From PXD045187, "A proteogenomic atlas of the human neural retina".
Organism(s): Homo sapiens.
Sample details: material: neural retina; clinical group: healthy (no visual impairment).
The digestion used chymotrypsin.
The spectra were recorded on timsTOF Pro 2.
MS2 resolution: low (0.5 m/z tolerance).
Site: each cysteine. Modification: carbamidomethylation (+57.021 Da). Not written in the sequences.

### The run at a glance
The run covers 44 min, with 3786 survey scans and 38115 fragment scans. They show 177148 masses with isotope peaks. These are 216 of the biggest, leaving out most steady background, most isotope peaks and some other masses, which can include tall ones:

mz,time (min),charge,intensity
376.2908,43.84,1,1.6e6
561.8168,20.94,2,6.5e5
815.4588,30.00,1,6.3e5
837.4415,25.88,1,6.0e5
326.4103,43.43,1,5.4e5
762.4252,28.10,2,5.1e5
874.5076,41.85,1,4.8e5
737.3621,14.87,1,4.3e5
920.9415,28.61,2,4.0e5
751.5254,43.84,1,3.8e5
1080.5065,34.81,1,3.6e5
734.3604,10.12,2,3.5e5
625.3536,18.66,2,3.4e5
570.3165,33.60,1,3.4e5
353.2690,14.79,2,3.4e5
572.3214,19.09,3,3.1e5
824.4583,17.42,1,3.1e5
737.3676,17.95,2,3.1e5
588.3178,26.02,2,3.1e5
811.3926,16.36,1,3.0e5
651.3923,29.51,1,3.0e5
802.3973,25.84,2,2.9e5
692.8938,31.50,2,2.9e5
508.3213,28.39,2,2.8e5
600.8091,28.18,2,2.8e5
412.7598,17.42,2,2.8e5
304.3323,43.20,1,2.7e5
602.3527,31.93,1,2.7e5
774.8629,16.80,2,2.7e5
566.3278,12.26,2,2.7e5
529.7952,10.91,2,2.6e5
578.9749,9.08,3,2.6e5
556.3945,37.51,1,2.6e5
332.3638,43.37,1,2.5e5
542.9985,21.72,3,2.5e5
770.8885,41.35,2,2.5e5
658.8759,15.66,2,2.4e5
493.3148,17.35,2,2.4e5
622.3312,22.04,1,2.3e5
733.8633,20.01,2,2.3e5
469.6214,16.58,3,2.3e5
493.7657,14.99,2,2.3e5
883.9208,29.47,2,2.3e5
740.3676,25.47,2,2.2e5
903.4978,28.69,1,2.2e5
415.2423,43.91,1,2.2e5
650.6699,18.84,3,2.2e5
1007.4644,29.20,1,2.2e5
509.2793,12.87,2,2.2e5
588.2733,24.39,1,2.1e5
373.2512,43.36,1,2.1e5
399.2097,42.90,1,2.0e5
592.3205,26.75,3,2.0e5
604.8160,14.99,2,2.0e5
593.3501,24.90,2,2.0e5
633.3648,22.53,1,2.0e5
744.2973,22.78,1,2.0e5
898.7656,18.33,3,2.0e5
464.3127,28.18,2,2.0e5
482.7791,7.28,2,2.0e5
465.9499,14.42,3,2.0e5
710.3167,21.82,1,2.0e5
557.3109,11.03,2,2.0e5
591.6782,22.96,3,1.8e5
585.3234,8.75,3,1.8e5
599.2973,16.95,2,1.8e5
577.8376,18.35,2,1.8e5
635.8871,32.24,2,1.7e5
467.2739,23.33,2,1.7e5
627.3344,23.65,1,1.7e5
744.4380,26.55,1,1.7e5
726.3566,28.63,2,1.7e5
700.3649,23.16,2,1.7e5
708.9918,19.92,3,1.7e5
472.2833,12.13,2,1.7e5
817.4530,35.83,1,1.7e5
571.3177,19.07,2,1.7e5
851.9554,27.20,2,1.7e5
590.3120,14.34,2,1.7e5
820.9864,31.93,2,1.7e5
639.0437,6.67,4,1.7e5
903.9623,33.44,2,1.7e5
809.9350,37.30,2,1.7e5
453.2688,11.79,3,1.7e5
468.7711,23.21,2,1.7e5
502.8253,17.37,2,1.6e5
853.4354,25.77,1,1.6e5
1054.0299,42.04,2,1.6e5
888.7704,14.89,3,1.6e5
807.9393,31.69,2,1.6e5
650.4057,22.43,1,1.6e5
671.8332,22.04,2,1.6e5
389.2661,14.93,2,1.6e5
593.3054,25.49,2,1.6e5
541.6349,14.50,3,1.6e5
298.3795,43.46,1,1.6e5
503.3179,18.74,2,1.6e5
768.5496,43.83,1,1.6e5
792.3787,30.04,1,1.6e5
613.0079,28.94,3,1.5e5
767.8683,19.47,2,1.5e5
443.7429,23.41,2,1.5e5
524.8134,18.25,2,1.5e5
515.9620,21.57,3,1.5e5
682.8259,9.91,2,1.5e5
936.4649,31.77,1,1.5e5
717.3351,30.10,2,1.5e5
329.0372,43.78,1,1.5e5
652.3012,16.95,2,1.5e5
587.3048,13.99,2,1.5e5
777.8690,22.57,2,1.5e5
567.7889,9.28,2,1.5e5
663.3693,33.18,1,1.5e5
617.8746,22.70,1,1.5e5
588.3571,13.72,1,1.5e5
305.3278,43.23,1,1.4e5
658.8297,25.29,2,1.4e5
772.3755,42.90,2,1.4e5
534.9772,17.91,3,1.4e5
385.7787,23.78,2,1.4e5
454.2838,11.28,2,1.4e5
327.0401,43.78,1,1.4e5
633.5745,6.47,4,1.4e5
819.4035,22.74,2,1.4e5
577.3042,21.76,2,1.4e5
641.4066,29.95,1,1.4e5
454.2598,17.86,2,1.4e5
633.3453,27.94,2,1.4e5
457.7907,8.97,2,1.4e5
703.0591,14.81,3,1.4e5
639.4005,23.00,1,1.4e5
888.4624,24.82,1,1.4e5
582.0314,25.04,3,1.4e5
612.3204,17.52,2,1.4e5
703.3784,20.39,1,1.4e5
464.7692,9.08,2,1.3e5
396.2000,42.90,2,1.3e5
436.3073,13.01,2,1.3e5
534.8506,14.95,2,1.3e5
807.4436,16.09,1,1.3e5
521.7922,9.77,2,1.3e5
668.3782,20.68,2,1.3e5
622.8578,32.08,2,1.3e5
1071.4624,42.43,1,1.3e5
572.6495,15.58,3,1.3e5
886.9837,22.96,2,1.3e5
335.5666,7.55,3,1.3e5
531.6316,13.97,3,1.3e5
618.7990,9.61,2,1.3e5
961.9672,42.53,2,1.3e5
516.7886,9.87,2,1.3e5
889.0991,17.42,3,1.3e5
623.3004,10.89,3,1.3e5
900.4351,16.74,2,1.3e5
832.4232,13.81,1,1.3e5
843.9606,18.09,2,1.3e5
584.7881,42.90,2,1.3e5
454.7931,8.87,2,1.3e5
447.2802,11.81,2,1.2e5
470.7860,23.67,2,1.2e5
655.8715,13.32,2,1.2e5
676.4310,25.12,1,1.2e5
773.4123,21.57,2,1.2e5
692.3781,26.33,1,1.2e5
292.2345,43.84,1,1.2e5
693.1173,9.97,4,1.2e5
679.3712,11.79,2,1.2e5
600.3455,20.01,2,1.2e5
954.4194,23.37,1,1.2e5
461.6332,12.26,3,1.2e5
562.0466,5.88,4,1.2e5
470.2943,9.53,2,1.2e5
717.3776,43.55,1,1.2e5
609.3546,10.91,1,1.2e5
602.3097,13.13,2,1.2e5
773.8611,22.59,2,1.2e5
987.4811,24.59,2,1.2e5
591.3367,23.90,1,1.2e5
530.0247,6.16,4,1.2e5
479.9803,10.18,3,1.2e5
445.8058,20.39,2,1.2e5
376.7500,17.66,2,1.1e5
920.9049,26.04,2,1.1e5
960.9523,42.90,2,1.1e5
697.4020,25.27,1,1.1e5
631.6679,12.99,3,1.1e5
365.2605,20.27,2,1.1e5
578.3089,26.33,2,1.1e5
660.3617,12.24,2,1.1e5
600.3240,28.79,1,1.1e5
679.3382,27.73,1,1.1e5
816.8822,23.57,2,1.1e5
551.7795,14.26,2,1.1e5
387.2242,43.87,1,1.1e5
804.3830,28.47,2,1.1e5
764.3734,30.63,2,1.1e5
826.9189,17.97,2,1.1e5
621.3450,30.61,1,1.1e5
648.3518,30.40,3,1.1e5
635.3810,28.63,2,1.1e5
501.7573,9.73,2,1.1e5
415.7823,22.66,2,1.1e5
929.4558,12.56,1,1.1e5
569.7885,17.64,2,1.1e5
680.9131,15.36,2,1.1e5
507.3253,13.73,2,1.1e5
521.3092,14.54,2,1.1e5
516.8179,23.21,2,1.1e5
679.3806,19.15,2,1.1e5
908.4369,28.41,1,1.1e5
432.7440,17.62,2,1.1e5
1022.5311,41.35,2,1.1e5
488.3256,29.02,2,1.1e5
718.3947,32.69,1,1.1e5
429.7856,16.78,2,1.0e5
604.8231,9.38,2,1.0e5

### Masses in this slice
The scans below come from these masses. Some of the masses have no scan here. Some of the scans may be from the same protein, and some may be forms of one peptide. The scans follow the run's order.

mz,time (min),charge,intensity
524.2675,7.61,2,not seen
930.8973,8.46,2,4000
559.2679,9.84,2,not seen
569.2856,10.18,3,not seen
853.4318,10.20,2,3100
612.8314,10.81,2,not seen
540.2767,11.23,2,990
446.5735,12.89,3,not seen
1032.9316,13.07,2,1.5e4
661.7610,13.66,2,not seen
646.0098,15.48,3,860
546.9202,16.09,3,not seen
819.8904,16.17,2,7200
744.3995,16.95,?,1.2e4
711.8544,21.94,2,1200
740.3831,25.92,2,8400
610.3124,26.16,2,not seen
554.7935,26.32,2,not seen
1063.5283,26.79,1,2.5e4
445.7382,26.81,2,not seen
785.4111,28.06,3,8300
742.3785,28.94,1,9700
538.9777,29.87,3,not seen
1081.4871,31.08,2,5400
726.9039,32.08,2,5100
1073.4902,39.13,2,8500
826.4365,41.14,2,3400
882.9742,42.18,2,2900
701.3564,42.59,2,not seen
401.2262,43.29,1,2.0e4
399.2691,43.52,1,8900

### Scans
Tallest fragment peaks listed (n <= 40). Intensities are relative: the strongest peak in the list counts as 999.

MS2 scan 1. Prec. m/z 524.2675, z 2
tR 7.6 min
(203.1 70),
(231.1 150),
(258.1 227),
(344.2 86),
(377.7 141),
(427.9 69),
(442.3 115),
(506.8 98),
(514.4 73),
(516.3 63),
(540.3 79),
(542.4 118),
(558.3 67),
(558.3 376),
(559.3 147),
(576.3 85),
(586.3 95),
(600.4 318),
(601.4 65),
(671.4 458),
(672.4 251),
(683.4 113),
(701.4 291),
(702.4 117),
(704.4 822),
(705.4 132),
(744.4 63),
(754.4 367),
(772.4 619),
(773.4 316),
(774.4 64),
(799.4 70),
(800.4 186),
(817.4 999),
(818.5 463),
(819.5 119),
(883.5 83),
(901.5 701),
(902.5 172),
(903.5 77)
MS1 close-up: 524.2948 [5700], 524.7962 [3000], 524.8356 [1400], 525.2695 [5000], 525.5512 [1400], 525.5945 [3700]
ID: TEIKQTAEQ [near certain, 99%]
Explained peaks: y5 at 576.3, y6 at 704.4, y7 at 817.4, b2 at 231.1, b3 at 344.2, b5 at 600.4, b6 at 701.4, b7 at 772.4, b8 at 901.5, y2-H2O at 258.1, y5-H2O at 558.3, y7-H2O at 799.4, y7-NH3 at 800.4, b6-H2O at 683.4, b7-H2O at 754.4, b8-H2O at 883.5, a2 at 203.1, a7 at 744.4, b5 isotope at 601.4, b6 isotope at 702.4, y6 isotope at 705.4, b7 isotope at 773.4, y7 isotope at 818.5, b8 isotope at 902.5

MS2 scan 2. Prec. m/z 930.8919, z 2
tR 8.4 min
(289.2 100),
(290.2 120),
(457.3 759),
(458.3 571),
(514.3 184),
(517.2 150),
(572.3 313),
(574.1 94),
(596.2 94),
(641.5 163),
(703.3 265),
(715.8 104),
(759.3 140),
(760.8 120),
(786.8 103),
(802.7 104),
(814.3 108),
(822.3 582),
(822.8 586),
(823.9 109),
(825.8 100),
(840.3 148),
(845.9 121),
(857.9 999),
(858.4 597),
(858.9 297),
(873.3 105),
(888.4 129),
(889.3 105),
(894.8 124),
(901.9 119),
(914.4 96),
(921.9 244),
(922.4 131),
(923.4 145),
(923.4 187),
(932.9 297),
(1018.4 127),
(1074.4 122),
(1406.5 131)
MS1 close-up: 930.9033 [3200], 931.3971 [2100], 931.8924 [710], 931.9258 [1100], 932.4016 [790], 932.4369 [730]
ID: GGGSEENKEEGGASDPAAAQ [very likely, 90%]
Explained peaks: y3 at 289.2, y5 at 457.3, y6 at 572.3, b6 at 517.2, b8 at 759.3, b9 at 888.4, b11 at 1074.4, b17++ at 786.8, b18++ at 822.3, b19++ at 857.9, precursor-H2O++ at 921.9

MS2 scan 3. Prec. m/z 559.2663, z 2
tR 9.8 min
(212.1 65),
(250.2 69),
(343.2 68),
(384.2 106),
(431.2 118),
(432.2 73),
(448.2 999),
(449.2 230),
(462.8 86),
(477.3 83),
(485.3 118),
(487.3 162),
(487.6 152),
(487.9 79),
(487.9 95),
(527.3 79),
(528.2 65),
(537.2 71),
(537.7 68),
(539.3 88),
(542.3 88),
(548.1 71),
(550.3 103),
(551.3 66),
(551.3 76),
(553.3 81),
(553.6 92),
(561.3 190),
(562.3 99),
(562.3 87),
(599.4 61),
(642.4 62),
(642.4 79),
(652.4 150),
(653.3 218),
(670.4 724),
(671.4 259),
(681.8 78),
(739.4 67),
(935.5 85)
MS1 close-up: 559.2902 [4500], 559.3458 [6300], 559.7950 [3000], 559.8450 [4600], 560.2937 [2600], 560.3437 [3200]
ID: ANKQDLPNAM(ox) [very likely, 85%] / something else [long shot, 15%]
Explained peaks: y4 at 448.2, y5 at 561.3, b6 at 670.4, b7++ at 384.2, y4-NH3 at 431.2, b5-H2O at 539.3, b6-H2O at 652.4, b6-NH3 at 653.3, b9-NH3 at 935.5, a6 at 642.4, a7 at 739.4, precursor-H2O++ at 550.3, y4 isotope at 449.2, b6 isotope at 671.4

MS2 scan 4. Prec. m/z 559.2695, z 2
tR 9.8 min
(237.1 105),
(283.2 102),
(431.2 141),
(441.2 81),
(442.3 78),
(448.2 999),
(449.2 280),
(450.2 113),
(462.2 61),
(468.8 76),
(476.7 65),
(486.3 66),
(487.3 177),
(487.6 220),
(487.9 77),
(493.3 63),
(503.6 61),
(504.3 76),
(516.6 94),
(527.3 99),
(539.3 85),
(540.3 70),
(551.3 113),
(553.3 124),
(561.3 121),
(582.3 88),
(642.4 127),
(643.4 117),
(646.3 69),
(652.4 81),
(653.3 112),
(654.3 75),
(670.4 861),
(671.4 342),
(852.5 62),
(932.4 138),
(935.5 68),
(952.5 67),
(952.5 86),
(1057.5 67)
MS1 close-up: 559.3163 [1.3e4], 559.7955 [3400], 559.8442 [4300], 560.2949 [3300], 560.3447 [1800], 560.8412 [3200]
The same precursor as scan 3 and at about the same time. The peaks in common include that scan's b6, y4 and y5.
ID: ANKQDLPNAM(ox) [near certain, 99%]
Explained peaks: y2 at 237.1, y4 at 448.2, y5 at 561.3, y8 at 932.4, b4 at 442.3, b6 at 670.4, b8++ at 441.2, b9 at 952.5, b9++ at 476.7, y4-NH3 at 431.2, b5-H2O at 539.3, b6-H2O at 652.4, b6-NH3 at 653.3, b9-NH3 at 935.5, a6 at 642.4, y4 isotope at 449.2, b6 isotope at 671.4

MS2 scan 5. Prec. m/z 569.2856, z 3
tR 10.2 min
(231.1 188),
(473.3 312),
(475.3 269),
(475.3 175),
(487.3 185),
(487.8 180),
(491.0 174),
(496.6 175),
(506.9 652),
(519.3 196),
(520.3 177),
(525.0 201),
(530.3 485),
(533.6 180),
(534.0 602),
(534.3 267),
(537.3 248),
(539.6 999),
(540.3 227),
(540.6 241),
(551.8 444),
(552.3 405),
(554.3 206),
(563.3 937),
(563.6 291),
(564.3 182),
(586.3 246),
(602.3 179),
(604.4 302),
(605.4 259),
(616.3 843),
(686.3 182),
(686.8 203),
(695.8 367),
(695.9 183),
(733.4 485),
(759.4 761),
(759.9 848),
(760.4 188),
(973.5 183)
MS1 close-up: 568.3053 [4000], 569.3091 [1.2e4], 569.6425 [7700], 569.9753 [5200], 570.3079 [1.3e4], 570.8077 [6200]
ID: SLKKEEEEEEASKVA [very likely, 90%]
Explained peaks: y5 at 475.3, y6 at 604.4, y7 at 733.4, b5 at 586.3, b8 at 973.5, b9++ at 551.8, b10++ at 616.3, b13++ at 759.4, b13+++ at 506.9, b14+++ at 539.6, b12-H2O++ at 686.3, b8++ or y9-H2O++ at 487.3, precursor-H2O+++ at 563.3

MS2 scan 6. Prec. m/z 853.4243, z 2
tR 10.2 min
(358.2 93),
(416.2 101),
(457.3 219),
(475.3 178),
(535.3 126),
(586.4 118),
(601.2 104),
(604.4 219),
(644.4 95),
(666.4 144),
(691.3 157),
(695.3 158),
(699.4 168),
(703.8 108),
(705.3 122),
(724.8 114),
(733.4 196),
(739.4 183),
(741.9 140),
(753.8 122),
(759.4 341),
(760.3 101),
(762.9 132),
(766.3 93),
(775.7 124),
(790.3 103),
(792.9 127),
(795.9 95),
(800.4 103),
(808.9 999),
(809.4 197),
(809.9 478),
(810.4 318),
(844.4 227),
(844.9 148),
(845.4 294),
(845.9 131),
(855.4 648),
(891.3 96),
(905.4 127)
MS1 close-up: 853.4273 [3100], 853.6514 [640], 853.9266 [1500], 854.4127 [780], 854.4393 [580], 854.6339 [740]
Same neutral mass as scan 5, in a different charge state and at about the same time. Shared peaks include that scan's b5, b13++, y5, y6 and y7.
ID: SLKKEEEEEEASKVA [near certain, 99%]
Explained peaks: y5 at 475.3, y6 at 604.4, y7 at 733.4, b4 at 457.3, b5 at 586.4, b13++ at 759.4, b14++ at 808.9

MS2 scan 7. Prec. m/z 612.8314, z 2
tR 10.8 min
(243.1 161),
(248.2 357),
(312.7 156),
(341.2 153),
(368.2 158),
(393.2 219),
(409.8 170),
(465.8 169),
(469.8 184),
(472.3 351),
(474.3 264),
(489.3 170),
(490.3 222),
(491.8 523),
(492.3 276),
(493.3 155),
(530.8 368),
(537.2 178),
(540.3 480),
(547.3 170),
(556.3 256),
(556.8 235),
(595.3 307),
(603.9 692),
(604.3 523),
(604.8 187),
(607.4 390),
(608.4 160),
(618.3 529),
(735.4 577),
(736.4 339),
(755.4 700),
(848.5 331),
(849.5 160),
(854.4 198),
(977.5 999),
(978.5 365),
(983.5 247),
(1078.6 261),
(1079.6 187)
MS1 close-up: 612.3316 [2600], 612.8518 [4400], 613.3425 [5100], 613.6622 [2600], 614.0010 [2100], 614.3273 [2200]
ID: IEKVHQLETQ [near certain, 99%]
Explained peaks: y2 at 248.2, y4 at 490.3, y5 at 618.3, y6 at 755.4, y7 at 854.4, y8++ at 491.8, y9++ at 556.3, b2 at 243.1, b5 at 607.4, b6 at 735.4, b6++ at 368.2, b7 at 848.5, b8 at 977.5, b8++ at 489.3, b9 at 1078.6, y4-H2O at 472.3, y9-H2O++ at 547.3, precursor-H2O++ at 603.9, b5 isotope at 608.4, b6 isotope at 736.4, b7 isotope at 849.5, b8 isotope at 978.5, b9 isotope at 1079.6

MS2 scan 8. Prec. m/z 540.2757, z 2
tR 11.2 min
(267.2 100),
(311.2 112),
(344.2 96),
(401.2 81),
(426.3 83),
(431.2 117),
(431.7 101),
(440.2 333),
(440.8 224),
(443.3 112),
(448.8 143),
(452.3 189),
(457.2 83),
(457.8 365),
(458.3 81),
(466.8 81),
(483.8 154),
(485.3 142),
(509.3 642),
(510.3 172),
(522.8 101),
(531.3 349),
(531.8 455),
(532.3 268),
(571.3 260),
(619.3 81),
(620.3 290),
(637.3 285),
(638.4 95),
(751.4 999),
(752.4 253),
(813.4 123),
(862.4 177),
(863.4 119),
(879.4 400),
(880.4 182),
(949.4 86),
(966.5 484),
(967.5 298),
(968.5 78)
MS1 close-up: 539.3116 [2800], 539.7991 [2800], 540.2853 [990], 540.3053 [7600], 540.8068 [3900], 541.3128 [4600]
ID: LSQNQGGKTF [near certain, 99%]
Explained peaks: y2 at 267.2, y4 at 452.3, y5 at 509.3, y6 at 637.3, y7 at 751.4, y8 at 879.4, y8++ at 440.2, y9 at 966.5, y9++ at 483.8, b4 at 443.3, b5 at 571.3, b8 at 813.4, b9++ at 457.8, y6-H2O at 619.3, y6-NH3 at 620.3, y8-NH3 at 862.4, y9-NH3 at 949.4, b3-H2O at 311.2, b4-NH3 at 426.3, precursor-H2O++ at 531.3, y5 isotope at 510.3, y6 isotope at 638.4, y7 isotope at 752.4, y8-NH3 isotope at 863.4, y8 isotope at 880.4, y9 isotope at 967.5

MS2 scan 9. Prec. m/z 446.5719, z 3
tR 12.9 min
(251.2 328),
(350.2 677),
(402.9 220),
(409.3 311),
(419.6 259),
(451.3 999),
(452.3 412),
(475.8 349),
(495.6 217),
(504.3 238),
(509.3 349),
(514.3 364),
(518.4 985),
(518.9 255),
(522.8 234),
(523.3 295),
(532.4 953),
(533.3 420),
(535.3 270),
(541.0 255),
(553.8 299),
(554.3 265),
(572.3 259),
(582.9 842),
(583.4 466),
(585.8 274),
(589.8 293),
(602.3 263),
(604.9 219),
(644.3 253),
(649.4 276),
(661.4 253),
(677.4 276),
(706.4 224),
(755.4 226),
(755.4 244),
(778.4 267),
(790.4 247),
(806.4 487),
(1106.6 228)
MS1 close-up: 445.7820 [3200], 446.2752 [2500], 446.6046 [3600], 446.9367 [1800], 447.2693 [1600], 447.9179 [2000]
ID: VHLTPEEKTAVN [near certain, 99%]
Explained peaks: y5 at 532.4, y6 at 661.4, y7 at 790.4, b3 at 350.2, b4 at 451.3, b6 at 677.4, b7 at 806.4, b9++ at 518.4, b10 at 1106.6, b10++ at 553.8, b11+++ at 402.9, y5-H2O at 514.3, y6-NH3 at 644.3, b9-H2O++ at 509.3, b4 isotope at 452.3, y5 isotope at 533.3

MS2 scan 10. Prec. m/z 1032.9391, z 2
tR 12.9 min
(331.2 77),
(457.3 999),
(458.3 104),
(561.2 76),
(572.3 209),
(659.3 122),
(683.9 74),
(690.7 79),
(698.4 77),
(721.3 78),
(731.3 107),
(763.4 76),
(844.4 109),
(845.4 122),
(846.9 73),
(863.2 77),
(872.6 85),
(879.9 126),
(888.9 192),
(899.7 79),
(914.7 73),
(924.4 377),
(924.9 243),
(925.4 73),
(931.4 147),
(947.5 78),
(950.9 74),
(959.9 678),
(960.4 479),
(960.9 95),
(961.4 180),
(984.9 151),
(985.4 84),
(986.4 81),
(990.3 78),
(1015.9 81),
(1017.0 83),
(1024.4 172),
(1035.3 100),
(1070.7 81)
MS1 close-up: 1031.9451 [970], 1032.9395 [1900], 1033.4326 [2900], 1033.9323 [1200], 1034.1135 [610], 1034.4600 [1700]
Compared with scan 2, the neutral mass is about 204.09 Da heavier. The peaks in common include scan 2's y5 and y6. Moved by the same mass, divided by the ion's charge: that scan's b6 to 721.3 (b8 here), b17++ to 888.9 (b19++ here), b18++ to 924.4 (b20++ here), b19++ to 959.9 (b21++ here).
ID: GFGGGSEENKEEGGASDPAAAQ [very likely, 90%]
Explained peaks: y5 at 457.3, y6 at 572.3, y7 at 659.3, y10 at 844.4, y17++ at 845.4, y20++ at 931.4, b8 at 721.3, b19++ at 888.9, b20++ at 924.4, b21++ at 959.9, y5 isotope at 458.3

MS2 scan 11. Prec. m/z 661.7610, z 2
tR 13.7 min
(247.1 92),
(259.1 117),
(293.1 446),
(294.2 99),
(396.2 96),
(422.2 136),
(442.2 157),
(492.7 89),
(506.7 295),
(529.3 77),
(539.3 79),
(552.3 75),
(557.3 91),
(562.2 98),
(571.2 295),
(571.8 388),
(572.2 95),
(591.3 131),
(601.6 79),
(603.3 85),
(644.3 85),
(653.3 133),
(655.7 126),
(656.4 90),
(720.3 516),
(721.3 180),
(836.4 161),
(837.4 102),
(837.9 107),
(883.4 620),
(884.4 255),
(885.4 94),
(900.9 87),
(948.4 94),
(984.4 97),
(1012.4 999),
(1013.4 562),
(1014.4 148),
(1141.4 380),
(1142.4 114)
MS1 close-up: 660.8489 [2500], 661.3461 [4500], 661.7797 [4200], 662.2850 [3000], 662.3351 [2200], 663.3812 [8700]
ID: GM(ox)TREEYEEY [near certain, 99%]
Explained peaks: y4 at 603.3, b5 at 591.3, b6 at 720.3, b7 at 883.4, b7++ at 442.2, b8 at 1012.4, b8++ at 506.7, b9 at 1141.4, b9++ at 571.2, y2-H2O at 293.1, y3-H2O at 422.2, a8 at 984.4, b6 isotope at 721.3, b7 isotope at 884.4, b8 isotope at 1013.4, b9 isotope at 1142.4

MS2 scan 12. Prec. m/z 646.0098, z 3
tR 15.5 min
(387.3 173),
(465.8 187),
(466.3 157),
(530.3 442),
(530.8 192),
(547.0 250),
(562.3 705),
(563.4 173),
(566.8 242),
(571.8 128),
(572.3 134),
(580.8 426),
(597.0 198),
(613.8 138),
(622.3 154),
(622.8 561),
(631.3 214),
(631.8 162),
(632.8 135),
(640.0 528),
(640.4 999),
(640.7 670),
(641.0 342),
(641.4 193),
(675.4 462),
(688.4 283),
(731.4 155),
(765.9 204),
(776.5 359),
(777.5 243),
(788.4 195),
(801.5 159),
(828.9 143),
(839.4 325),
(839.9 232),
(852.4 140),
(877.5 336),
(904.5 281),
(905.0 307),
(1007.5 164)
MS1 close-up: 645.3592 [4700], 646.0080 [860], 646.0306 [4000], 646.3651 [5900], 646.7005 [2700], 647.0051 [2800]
ID: KTEKSNIEETTISSQKI [near certain, 99%]
Explained peaks: y5 at 562.3, y6 at 675.4, y7 at 776.5, y8 at 877.5, y16++ at 905.0, b6 at 688.4, b7 at 801.5, b8++ at 465.8, b9++ at 530.3, b10++ at 580.8, b11++ at 631.3, b13++ at 731.4, b10-H2O++ at 571.8, b11-H2O++ at 622.3, b14-H2O++ at 765.9, precursor-H2O+++ at 640.4, y5 isotope at 563.4

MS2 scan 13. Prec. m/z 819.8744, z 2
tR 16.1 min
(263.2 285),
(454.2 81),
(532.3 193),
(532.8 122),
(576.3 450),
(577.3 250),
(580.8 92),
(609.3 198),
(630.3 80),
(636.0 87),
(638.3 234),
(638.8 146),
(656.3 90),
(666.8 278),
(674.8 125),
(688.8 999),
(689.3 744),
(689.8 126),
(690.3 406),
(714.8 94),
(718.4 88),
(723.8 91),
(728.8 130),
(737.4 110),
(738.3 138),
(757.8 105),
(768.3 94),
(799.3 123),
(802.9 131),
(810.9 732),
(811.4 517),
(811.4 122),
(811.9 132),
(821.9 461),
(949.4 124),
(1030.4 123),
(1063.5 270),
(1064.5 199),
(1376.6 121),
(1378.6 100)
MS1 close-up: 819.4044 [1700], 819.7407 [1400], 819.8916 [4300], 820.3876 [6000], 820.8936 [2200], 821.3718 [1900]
ID: VHRDTPENNPDTPF [near certain, 99%]
Explained peaks: y2 at 263.2, y5 at 576.3, y6 at 690.3, y9 at 1030.4, b5 at 609.3, b8 at 949.4, b9 at 1063.5, b9++ at 532.3, b10++ at 580.8, b11++ at 638.3, b12 at 1376.6, b12++ at 688.8, b13++ at 737.4, b6-NH3 at 689.3, precursor-H2O++ at 810.9, b9 isotope at 1064.5

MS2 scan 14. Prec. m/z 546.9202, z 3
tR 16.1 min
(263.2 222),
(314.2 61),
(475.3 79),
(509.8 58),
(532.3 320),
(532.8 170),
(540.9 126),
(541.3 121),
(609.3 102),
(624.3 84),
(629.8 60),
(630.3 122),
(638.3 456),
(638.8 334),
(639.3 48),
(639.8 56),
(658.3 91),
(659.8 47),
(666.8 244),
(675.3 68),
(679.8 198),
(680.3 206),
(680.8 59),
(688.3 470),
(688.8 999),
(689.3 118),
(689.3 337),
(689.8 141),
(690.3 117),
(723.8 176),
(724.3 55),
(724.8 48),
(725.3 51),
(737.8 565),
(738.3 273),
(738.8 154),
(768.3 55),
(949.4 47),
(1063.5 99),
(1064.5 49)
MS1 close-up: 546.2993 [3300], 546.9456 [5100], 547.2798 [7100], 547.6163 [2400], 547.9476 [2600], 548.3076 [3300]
The same neutral mass as scan 13, in a different charge state and at about the same time. The peaks in common include that scan's b8, b9, b9++, b11++, b12++, b13++, y2 and y6.
ID: VHRDTPENNPDTPF [very likely, 90%]
Explained peaks: y2 at 263.2, y6 at 690.3, b5 at 609.3, b8 at 949.4, b8++ at 475.3, b9 at 1063.5, b9++ at 532.3, b11++ at 638.3, b12++ at 688.8, b13++ at 737.8, b12-H2O++ at 679.8, precursor-H2O+++ at 540.9, b9 isotope at 1064.5

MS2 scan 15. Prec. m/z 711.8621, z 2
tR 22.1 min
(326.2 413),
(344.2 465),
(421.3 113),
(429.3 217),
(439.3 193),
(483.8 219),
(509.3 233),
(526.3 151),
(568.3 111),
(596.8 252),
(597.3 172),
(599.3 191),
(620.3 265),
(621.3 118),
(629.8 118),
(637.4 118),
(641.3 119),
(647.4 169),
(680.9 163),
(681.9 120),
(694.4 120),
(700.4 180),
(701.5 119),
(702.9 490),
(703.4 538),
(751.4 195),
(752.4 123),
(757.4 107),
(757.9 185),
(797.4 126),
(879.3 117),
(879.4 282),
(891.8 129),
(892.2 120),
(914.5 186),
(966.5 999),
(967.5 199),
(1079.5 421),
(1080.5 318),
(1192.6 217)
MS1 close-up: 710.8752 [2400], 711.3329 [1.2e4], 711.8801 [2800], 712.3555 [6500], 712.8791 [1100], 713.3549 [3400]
Against scan 8, the neutral mass is about 343.17 Da heavier. Shared peaks include that scan's y5, y6, y7, y8, y9 and y9++. Shifted by that mass: that scan's b5 to 914.5 (b8 here).
ID: ETLLSQNQGGKTF [near certain, 99%]
Explained peaks: y5 at 509.3, y6 at 637.4, y7 at 751.4, y8 at 879.4, y9 at 966.5, y9++ at 483.8, y10 at 1079.5, y11 at 1192.6, y11++ at 596.8, y12++ at 647.4, b3 at 344.2, b8 at 914.5, y6-NH3 at 620.3, b3-H2O at 326.2, b4-H2O at 439.3, b5-H2O at 526.3, a4 at 429.3, precursor-H2O++ at 702.9, y6-NH3 isotope at 621.3, y7 isotope at 752.4, y9 isotope at 967.5, y10 isotope at 1080.5

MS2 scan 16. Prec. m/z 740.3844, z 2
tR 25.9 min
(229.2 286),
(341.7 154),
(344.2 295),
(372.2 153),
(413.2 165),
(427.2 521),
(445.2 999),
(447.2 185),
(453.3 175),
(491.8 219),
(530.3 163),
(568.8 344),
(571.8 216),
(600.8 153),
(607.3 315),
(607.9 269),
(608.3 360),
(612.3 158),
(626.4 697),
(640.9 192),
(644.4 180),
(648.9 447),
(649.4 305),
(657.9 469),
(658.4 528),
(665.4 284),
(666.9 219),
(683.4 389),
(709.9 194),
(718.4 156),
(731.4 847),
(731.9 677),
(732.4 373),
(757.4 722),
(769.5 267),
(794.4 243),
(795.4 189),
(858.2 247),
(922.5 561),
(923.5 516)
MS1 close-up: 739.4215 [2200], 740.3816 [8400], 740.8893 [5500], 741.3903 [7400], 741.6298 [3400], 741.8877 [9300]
ID: DLDTIKEKAQATF [near certain, 99%]
Explained peaks: y6 at 665.4, y7 at 794.4, y8 at 922.5, y10++ at 568.8, y11++ at 626.4, b2 at 229.2, b3 at 344.2, b4 at 445.2, b10++ at 571.8, b11++ at 607.3, b12++ at 657.9, b4-H2O at 427.2, a5 at 530.3, precursor-H2O++ at 731.4

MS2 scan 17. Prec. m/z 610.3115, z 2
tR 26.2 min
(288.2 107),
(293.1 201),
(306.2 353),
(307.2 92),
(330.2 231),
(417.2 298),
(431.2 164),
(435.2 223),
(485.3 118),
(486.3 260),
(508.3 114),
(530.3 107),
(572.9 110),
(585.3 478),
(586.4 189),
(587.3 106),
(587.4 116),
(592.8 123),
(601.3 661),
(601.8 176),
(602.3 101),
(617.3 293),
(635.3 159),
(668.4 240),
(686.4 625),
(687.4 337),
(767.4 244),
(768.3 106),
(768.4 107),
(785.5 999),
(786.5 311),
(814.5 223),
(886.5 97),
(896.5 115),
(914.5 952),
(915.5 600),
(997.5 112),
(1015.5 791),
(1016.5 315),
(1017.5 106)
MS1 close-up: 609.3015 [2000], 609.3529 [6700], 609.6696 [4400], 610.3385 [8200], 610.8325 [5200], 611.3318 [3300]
ID: KEEVVTVETW [near certain, 99%]
Explained peaks: y2 at 306.2, y3 at 435.2, y5 at 635.3, b4 at 486.3, b5 at 585.3, b5++ at 293.1, b6 at 686.4, b7 at 785.5, b8 at 914.5, b9 at 1015.5, b9++ at 508.3, y2-H2O at 288.2, y3-H2O at 417.2, y5-H2O at 617.3, b6-H2O at 668.4, b7-H2O at 767.4, b8-H2O at 896.5, b9-H2O at 997.5, a8 at 886.5, precursor-H2O++ at 601.3, b5 isotope at 586.4, b6 isotope at 687.4, b7-H2O isotope at 768.3, b7 isotope at 786.5, b8 isotope at 915.5, b9 isotope at 1016.5

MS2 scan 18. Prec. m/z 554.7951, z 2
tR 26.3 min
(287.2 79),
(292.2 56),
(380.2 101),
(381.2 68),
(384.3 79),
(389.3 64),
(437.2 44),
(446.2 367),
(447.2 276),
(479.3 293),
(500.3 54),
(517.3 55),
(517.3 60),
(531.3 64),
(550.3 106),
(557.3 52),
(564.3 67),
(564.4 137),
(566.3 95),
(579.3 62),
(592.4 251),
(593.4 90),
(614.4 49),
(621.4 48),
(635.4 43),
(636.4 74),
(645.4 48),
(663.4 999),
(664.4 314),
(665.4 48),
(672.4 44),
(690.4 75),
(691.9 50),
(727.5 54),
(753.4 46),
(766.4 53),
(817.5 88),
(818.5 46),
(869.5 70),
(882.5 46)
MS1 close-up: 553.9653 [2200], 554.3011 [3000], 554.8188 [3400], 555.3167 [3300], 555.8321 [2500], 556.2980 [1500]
ID: IHEVLAPGCL [near certain, 99%]
Explained peaks: y2 at 292.2, y4 at 446.2, y5 at 517.3, b3 at 380.2, b4 at 479.3, b5 at 592.4, b6 at 663.4, b8 at 817.5, b6-H2O at 645.4, a5 at 564.4, a6 at 635.4, b5 isotope at 593.4, b6 isotope at 664.4, b8 isotope at 818.5

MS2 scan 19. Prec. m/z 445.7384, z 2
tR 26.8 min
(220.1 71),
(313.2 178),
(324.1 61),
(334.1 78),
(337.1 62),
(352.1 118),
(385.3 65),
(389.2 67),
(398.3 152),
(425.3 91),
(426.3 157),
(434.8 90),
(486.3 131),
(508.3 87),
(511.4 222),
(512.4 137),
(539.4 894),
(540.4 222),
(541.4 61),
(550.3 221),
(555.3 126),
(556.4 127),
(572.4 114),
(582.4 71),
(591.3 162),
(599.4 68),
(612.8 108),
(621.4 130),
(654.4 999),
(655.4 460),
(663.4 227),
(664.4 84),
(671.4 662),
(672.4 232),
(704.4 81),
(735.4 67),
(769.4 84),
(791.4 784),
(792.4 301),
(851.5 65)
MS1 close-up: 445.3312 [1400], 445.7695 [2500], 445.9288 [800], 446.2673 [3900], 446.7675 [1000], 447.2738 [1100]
ID: unknown

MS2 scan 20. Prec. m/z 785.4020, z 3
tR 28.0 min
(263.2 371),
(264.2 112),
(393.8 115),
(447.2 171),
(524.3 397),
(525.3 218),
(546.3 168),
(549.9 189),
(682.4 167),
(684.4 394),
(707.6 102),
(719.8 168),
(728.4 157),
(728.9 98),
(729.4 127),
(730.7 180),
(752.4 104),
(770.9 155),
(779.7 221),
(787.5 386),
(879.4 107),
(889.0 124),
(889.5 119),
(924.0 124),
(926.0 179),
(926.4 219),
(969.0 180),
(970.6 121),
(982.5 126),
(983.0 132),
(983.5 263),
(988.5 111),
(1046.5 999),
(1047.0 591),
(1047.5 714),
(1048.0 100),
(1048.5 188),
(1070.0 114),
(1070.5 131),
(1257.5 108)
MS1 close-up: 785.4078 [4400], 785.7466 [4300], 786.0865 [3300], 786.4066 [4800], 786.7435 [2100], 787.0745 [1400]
ID: TNYEAGKDDYVKALPGQLKPF [near certain, 99%]
Explained peaks: y2 at 263.2, y7++ at 393.8, y9 at 970.6, y10++ at 549.9, y17++ at 924.0, y18++ at 988.5, y19++ at 1070.5, b8 at 879.4, b13++ at 728.4, b17++ at 926.4, b18++ at 983.0, b19++ at 1046.5, b20+++ at 730.7, precursor-H2O+++ at 779.7

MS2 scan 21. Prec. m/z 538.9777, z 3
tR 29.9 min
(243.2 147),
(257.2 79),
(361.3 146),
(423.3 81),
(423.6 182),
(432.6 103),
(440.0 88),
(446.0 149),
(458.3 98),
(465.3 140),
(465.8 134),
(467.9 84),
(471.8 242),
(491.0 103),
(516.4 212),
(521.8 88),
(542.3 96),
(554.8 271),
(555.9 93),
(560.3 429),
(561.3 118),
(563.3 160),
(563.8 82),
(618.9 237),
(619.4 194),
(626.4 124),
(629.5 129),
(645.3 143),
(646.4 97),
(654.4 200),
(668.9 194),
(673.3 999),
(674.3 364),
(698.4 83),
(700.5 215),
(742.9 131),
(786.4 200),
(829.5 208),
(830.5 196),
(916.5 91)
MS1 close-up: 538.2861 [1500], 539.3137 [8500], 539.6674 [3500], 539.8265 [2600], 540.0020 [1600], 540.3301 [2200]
ID: RNSDSILEAIQKKL [very likely, 90%]
Explained peaks: y4 at 516.4, y5 at 629.5, y6 at 700.5, y7 at 829.5, y8++ at 471.8, b5 at 560.3, b6 at 673.3, b7 at 786.4, b8++ at 458.3, b5-H2O at 542.3, a6 at 645.3, a2 or y2-NH3 at 243.2, b5 isotope at 561.3, b6 isotope at 674.3

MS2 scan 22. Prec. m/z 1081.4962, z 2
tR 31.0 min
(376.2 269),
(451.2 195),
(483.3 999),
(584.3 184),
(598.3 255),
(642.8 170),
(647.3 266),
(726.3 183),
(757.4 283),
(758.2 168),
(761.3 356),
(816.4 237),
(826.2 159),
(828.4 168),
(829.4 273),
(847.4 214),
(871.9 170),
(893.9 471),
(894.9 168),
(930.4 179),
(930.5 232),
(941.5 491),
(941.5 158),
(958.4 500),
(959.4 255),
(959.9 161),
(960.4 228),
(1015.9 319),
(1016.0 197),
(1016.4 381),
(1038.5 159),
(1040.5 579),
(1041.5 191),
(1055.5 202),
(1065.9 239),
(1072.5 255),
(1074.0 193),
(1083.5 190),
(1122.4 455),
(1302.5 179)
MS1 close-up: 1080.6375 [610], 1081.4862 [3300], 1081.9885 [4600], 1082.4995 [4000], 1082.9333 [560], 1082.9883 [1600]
ID: GKDQQEAALVDM(ox)VNDGVEDL [near certain, 99%]
Explained peaks: y3 at 376.2, y6 at 647.3, y7 at 761.3, y10 at 1122.4, b7 at 757.4, b8 at 828.4, b9 at 941.5, b10 at 1040.5, b12 at 1302.5, b17++ at 893.9, b18++ at 958.4, b19++ at 1016.4, precursor-H2O++ at 1072.5, b7 isotope at 758.2, b10 isotope at 1041.5

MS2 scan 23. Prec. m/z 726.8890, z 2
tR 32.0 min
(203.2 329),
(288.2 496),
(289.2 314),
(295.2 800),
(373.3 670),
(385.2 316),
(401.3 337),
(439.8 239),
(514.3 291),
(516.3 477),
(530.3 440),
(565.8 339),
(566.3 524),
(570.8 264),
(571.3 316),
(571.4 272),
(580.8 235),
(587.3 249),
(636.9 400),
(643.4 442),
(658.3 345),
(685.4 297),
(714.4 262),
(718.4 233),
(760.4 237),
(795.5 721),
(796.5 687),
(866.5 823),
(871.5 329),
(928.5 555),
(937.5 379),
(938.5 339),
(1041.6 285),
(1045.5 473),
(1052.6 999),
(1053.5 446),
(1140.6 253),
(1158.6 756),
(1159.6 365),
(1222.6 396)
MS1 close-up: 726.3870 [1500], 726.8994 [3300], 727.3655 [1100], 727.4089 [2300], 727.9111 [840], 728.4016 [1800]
ID: MVGLDAAGKTTILY [near certain, 99%]
Explained peaks: y2 at 295.2, y7 at 795.5, y8 at 866.5, y9 at 937.5, y10 at 1052.6, y12 at 1222.6, b3 at 288.2, b4 at 401.3, b5 at 516.3, b6 at 587.3, b7 at 658.3, b11 at 1045.5, b12 at 1158.6, b11-H2O++ at 514.3, b12-H2O at 1140.6, b12-H2O++ at 570.8, a2 at 203.2, a4 at 373.3, y10 isotope at 1053.5, b12 isotope at 1159.6

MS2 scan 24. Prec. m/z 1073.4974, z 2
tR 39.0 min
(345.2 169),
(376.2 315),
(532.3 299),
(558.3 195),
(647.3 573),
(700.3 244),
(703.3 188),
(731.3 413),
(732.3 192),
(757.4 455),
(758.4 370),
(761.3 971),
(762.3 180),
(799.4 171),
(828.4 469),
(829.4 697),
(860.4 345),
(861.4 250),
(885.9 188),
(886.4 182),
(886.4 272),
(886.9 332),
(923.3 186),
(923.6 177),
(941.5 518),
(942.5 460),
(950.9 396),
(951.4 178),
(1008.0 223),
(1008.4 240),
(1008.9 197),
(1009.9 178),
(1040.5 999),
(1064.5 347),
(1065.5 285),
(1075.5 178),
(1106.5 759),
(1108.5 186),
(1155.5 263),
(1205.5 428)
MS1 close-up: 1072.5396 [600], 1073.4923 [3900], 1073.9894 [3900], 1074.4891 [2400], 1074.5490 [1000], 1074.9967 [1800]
Relative to scan 22, the neutral mass is about 16.00 Da lighter. Recurring here: that scan's b7, b8, b9, b10, y3, y6 and y7. Shifted by that mass, divided by the ion's charge: that scan's b17++ to 885.9, b19++ to 1008.0, y10 to 1106.5.
ID: GKDQQEAALVDMVNDGVEDL [near certain, 99%]
Explained peaks: y3 at 376.2, y5 at 532.3, y6 at 647.3, y7 at 761.3, y8 at 860.4, y10 at 1106.5, y11 at 1205.5, b7 at 757.4, b8 at 828.4, b9 at 941.5, b10 at 1040.5, b11 at 1155.5, b17++ at 885.9, b19++ at 1008.0, b9-H2O at 923.3, precursor-H2O++ at 1064.5, y7 isotope at 762.3

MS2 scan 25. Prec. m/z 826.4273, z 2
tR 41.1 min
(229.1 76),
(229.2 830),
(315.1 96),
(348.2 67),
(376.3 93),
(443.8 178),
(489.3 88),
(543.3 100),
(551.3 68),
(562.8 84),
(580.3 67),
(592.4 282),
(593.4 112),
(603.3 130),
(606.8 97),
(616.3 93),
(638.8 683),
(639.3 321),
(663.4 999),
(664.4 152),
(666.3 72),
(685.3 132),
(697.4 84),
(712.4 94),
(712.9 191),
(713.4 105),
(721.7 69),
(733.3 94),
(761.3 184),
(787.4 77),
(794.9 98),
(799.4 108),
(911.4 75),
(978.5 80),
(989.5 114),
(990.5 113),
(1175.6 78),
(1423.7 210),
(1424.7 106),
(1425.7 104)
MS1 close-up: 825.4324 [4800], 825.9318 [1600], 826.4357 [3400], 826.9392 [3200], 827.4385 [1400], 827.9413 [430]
Compared with scan 18, this peptide measures about 543.26 Da heavier. The peaks in common include that scan's b5 and b6. Moved by the same mass: that scan's y4 to 989.5 (y9 here).
ID: IHEVLAPGCLDAFPL [near certain, 99%]
Explained peaks: y2 at 229.2, y3 at 376.3, y9 at 989.5, b5 at 592.4, b6 at 663.4, b9++ at 489.3, b11++ at 603.3, b12++ at 638.8, b13 at 1423.7, b13++ at 712.4, b8-H2O at 799.4, b5 isotope at 593.4, b6 isotope at 664.4, b13 isotope at 1424.7

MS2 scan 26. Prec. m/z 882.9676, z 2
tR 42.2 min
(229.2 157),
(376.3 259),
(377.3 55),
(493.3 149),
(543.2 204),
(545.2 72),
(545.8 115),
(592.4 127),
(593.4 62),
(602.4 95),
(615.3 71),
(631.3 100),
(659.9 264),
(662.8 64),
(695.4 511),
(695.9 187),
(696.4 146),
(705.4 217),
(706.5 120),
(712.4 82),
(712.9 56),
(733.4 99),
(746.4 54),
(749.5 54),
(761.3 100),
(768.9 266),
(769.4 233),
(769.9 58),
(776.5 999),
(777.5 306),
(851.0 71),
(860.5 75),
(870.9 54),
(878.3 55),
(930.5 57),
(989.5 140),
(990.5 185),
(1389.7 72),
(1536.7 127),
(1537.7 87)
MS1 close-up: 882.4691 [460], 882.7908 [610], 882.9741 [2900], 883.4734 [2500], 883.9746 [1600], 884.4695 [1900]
Compared with scan 25, the neutral mass is about 113.08 Da heavier. Shared peaks include that scan's y2, y3 and y9. Moved by the same mass, divided by the ion's charge: scan 25's b5 to 705.4 (b6 here), b6 to 776.5 (b7 here), b9++ to 545.8 (b10++ here), b11++ to 659.9 (b12++ here), b12++ to 695.4 (b13++ here).
ID: LIHEVLAPGCLDAFPL [near certain, 99%]
Explained peaks: y2 at 229.2, y3 at 376.3, y9 at 989.5, b4 at 493.3, b5 at 592.4, b6 at 705.4, b7 at 776.5, b9 at 930.5, b10++ at 545.8, b11++ at 602.4, b12++ at 659.9, b13 at 1389.7, b13++ at 695.4, b14 at 1536.7, b14++ at 768.9, y5-NH3 at 545.2, y3 isotope at 377.3, b5 isotope at 593.4, b6 isotope at 706.5, b7 isotope at 777.5, b14 isotope at 1537.7

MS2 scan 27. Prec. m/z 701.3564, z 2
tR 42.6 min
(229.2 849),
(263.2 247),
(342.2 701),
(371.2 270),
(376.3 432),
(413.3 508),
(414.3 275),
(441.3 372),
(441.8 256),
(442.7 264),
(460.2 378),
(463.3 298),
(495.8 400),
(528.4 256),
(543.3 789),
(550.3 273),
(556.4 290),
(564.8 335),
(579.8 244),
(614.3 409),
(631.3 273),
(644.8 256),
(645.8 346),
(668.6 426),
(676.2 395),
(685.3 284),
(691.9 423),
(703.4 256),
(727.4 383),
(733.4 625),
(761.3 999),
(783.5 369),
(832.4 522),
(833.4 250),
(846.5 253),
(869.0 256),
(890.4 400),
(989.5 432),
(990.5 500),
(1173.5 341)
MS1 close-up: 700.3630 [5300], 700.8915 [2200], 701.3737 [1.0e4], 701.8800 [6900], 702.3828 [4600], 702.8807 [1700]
Compared with scan 25, the neutral mass is about 250.14 Da lighter. The peaks in common include that scan's y3 and y9. Moved by the same mass: scan 25's b5 to 342.2 (b3 here), b6 to 413.3 (b4 here).
ID: EVLAPGCLDAFPL [near certain, 98%]
Explained peaks: y3 at 376.3, y9 at 989.5, y11 at 1173.5, b3 at 342.2, b4 at 413.3, b7 at 727.4, b6-NH3 at 550.3, y2 or b2 at 229.2, precursor-H2O++ at 691.9

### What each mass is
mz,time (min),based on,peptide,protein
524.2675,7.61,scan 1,TEIKQTAEQ,CPLX4
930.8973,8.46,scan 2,GGGSEENKEEGGASDPAAAQ,CPLX4
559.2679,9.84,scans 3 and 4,ANKQDLPNAM(ox),ARF1 (or a close relative)
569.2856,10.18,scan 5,SLKKEEEEEEASKVA,INA
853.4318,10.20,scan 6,SLKKEEEEEEASKVA,INA
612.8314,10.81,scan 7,IEKVHQLETQ,INA
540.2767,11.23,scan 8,LSQNQGGKTF,GSTP1
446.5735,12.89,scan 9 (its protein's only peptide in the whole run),VHLTPEEKTAVN,HBD (or a close relative) (rests on one peptide)
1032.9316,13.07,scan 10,GFGGGSEENKEEGGASDPAAAQ,CPLX4
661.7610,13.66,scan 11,GM(ox)TREEYEEY,CPLX4
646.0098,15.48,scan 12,KTEKSNIEETTISSQKI,INA
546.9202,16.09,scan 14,VHRDTPENNPDTPF,NDUFV2
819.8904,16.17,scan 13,VHRDTPENNPDTPF,NDUFV2
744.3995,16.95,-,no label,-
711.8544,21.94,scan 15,ETLLSQNQGGKTF,GSTP1
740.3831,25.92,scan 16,DLDTIKEKAQATF,CPLX4
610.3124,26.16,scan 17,KEEVVTVETW,GSTP1
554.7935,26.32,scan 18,IHEVLAPGCL,GSTP1
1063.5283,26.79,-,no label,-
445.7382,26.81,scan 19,no label,-
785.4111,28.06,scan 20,TNYEAGKDDYVKALPGQLKPF,GSTP1
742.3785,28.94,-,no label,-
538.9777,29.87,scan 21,RNSDSILEAIQKKL,NDUFV2
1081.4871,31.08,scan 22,GKDQQEAALVDM(ox)VNDGVEDL,GSTP1
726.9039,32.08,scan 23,MVGLDAAGKTTILY,ARF1 (or a close relative)
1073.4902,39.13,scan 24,GKDQQEAALVDMVNDGVEDL,GSTP1
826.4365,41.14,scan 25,IHEVLAPGCLDAFPL,GSTP1
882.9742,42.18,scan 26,LIHEVLAPGCLDAFPL,GSTP1
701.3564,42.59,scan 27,EVLAPGCLDAFPL,GSTP1
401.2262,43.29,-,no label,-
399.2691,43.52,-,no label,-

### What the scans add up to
- Scans 1, 2, 10, 11 and 16: 5 peptides of Complexin-4 (CPLX4, Q7Z7G2). These scans cover residues 17-48 and 134-155 of its 160 residues.
- Scans 3, 4 and 23: 2 peptides of ADP-ribosylation factor 1 (ARF1, P84077). These scans cover residues 22-35 and 125-134 of its 181 residues. Each could also come from a close relative.
- Scans 5, 6, 7 and 12: 3 peptides of Alpha-internexin (INA, Q16352). These scans cover residues 109-118, 445-459 and 483-499 of its 499 residues.
- Scans 8, 15, 17, 18, 20, 22, 24, 25, 26 and 27: 9 peptides of Glutathione S-transferase P (GSTP1, P09211). These scans cover residues 30-39, 81-100, 110-143 and 161-176 of its 210 residues.
- Scans 13, 14 and 21: 2 peptides of NADH dehydrogenase [ubiquinone] flavoprotein 2, mitochondrial (NDUFV2, P19404). These scans cover residues 40-53 and 143-156 of its 249 residues.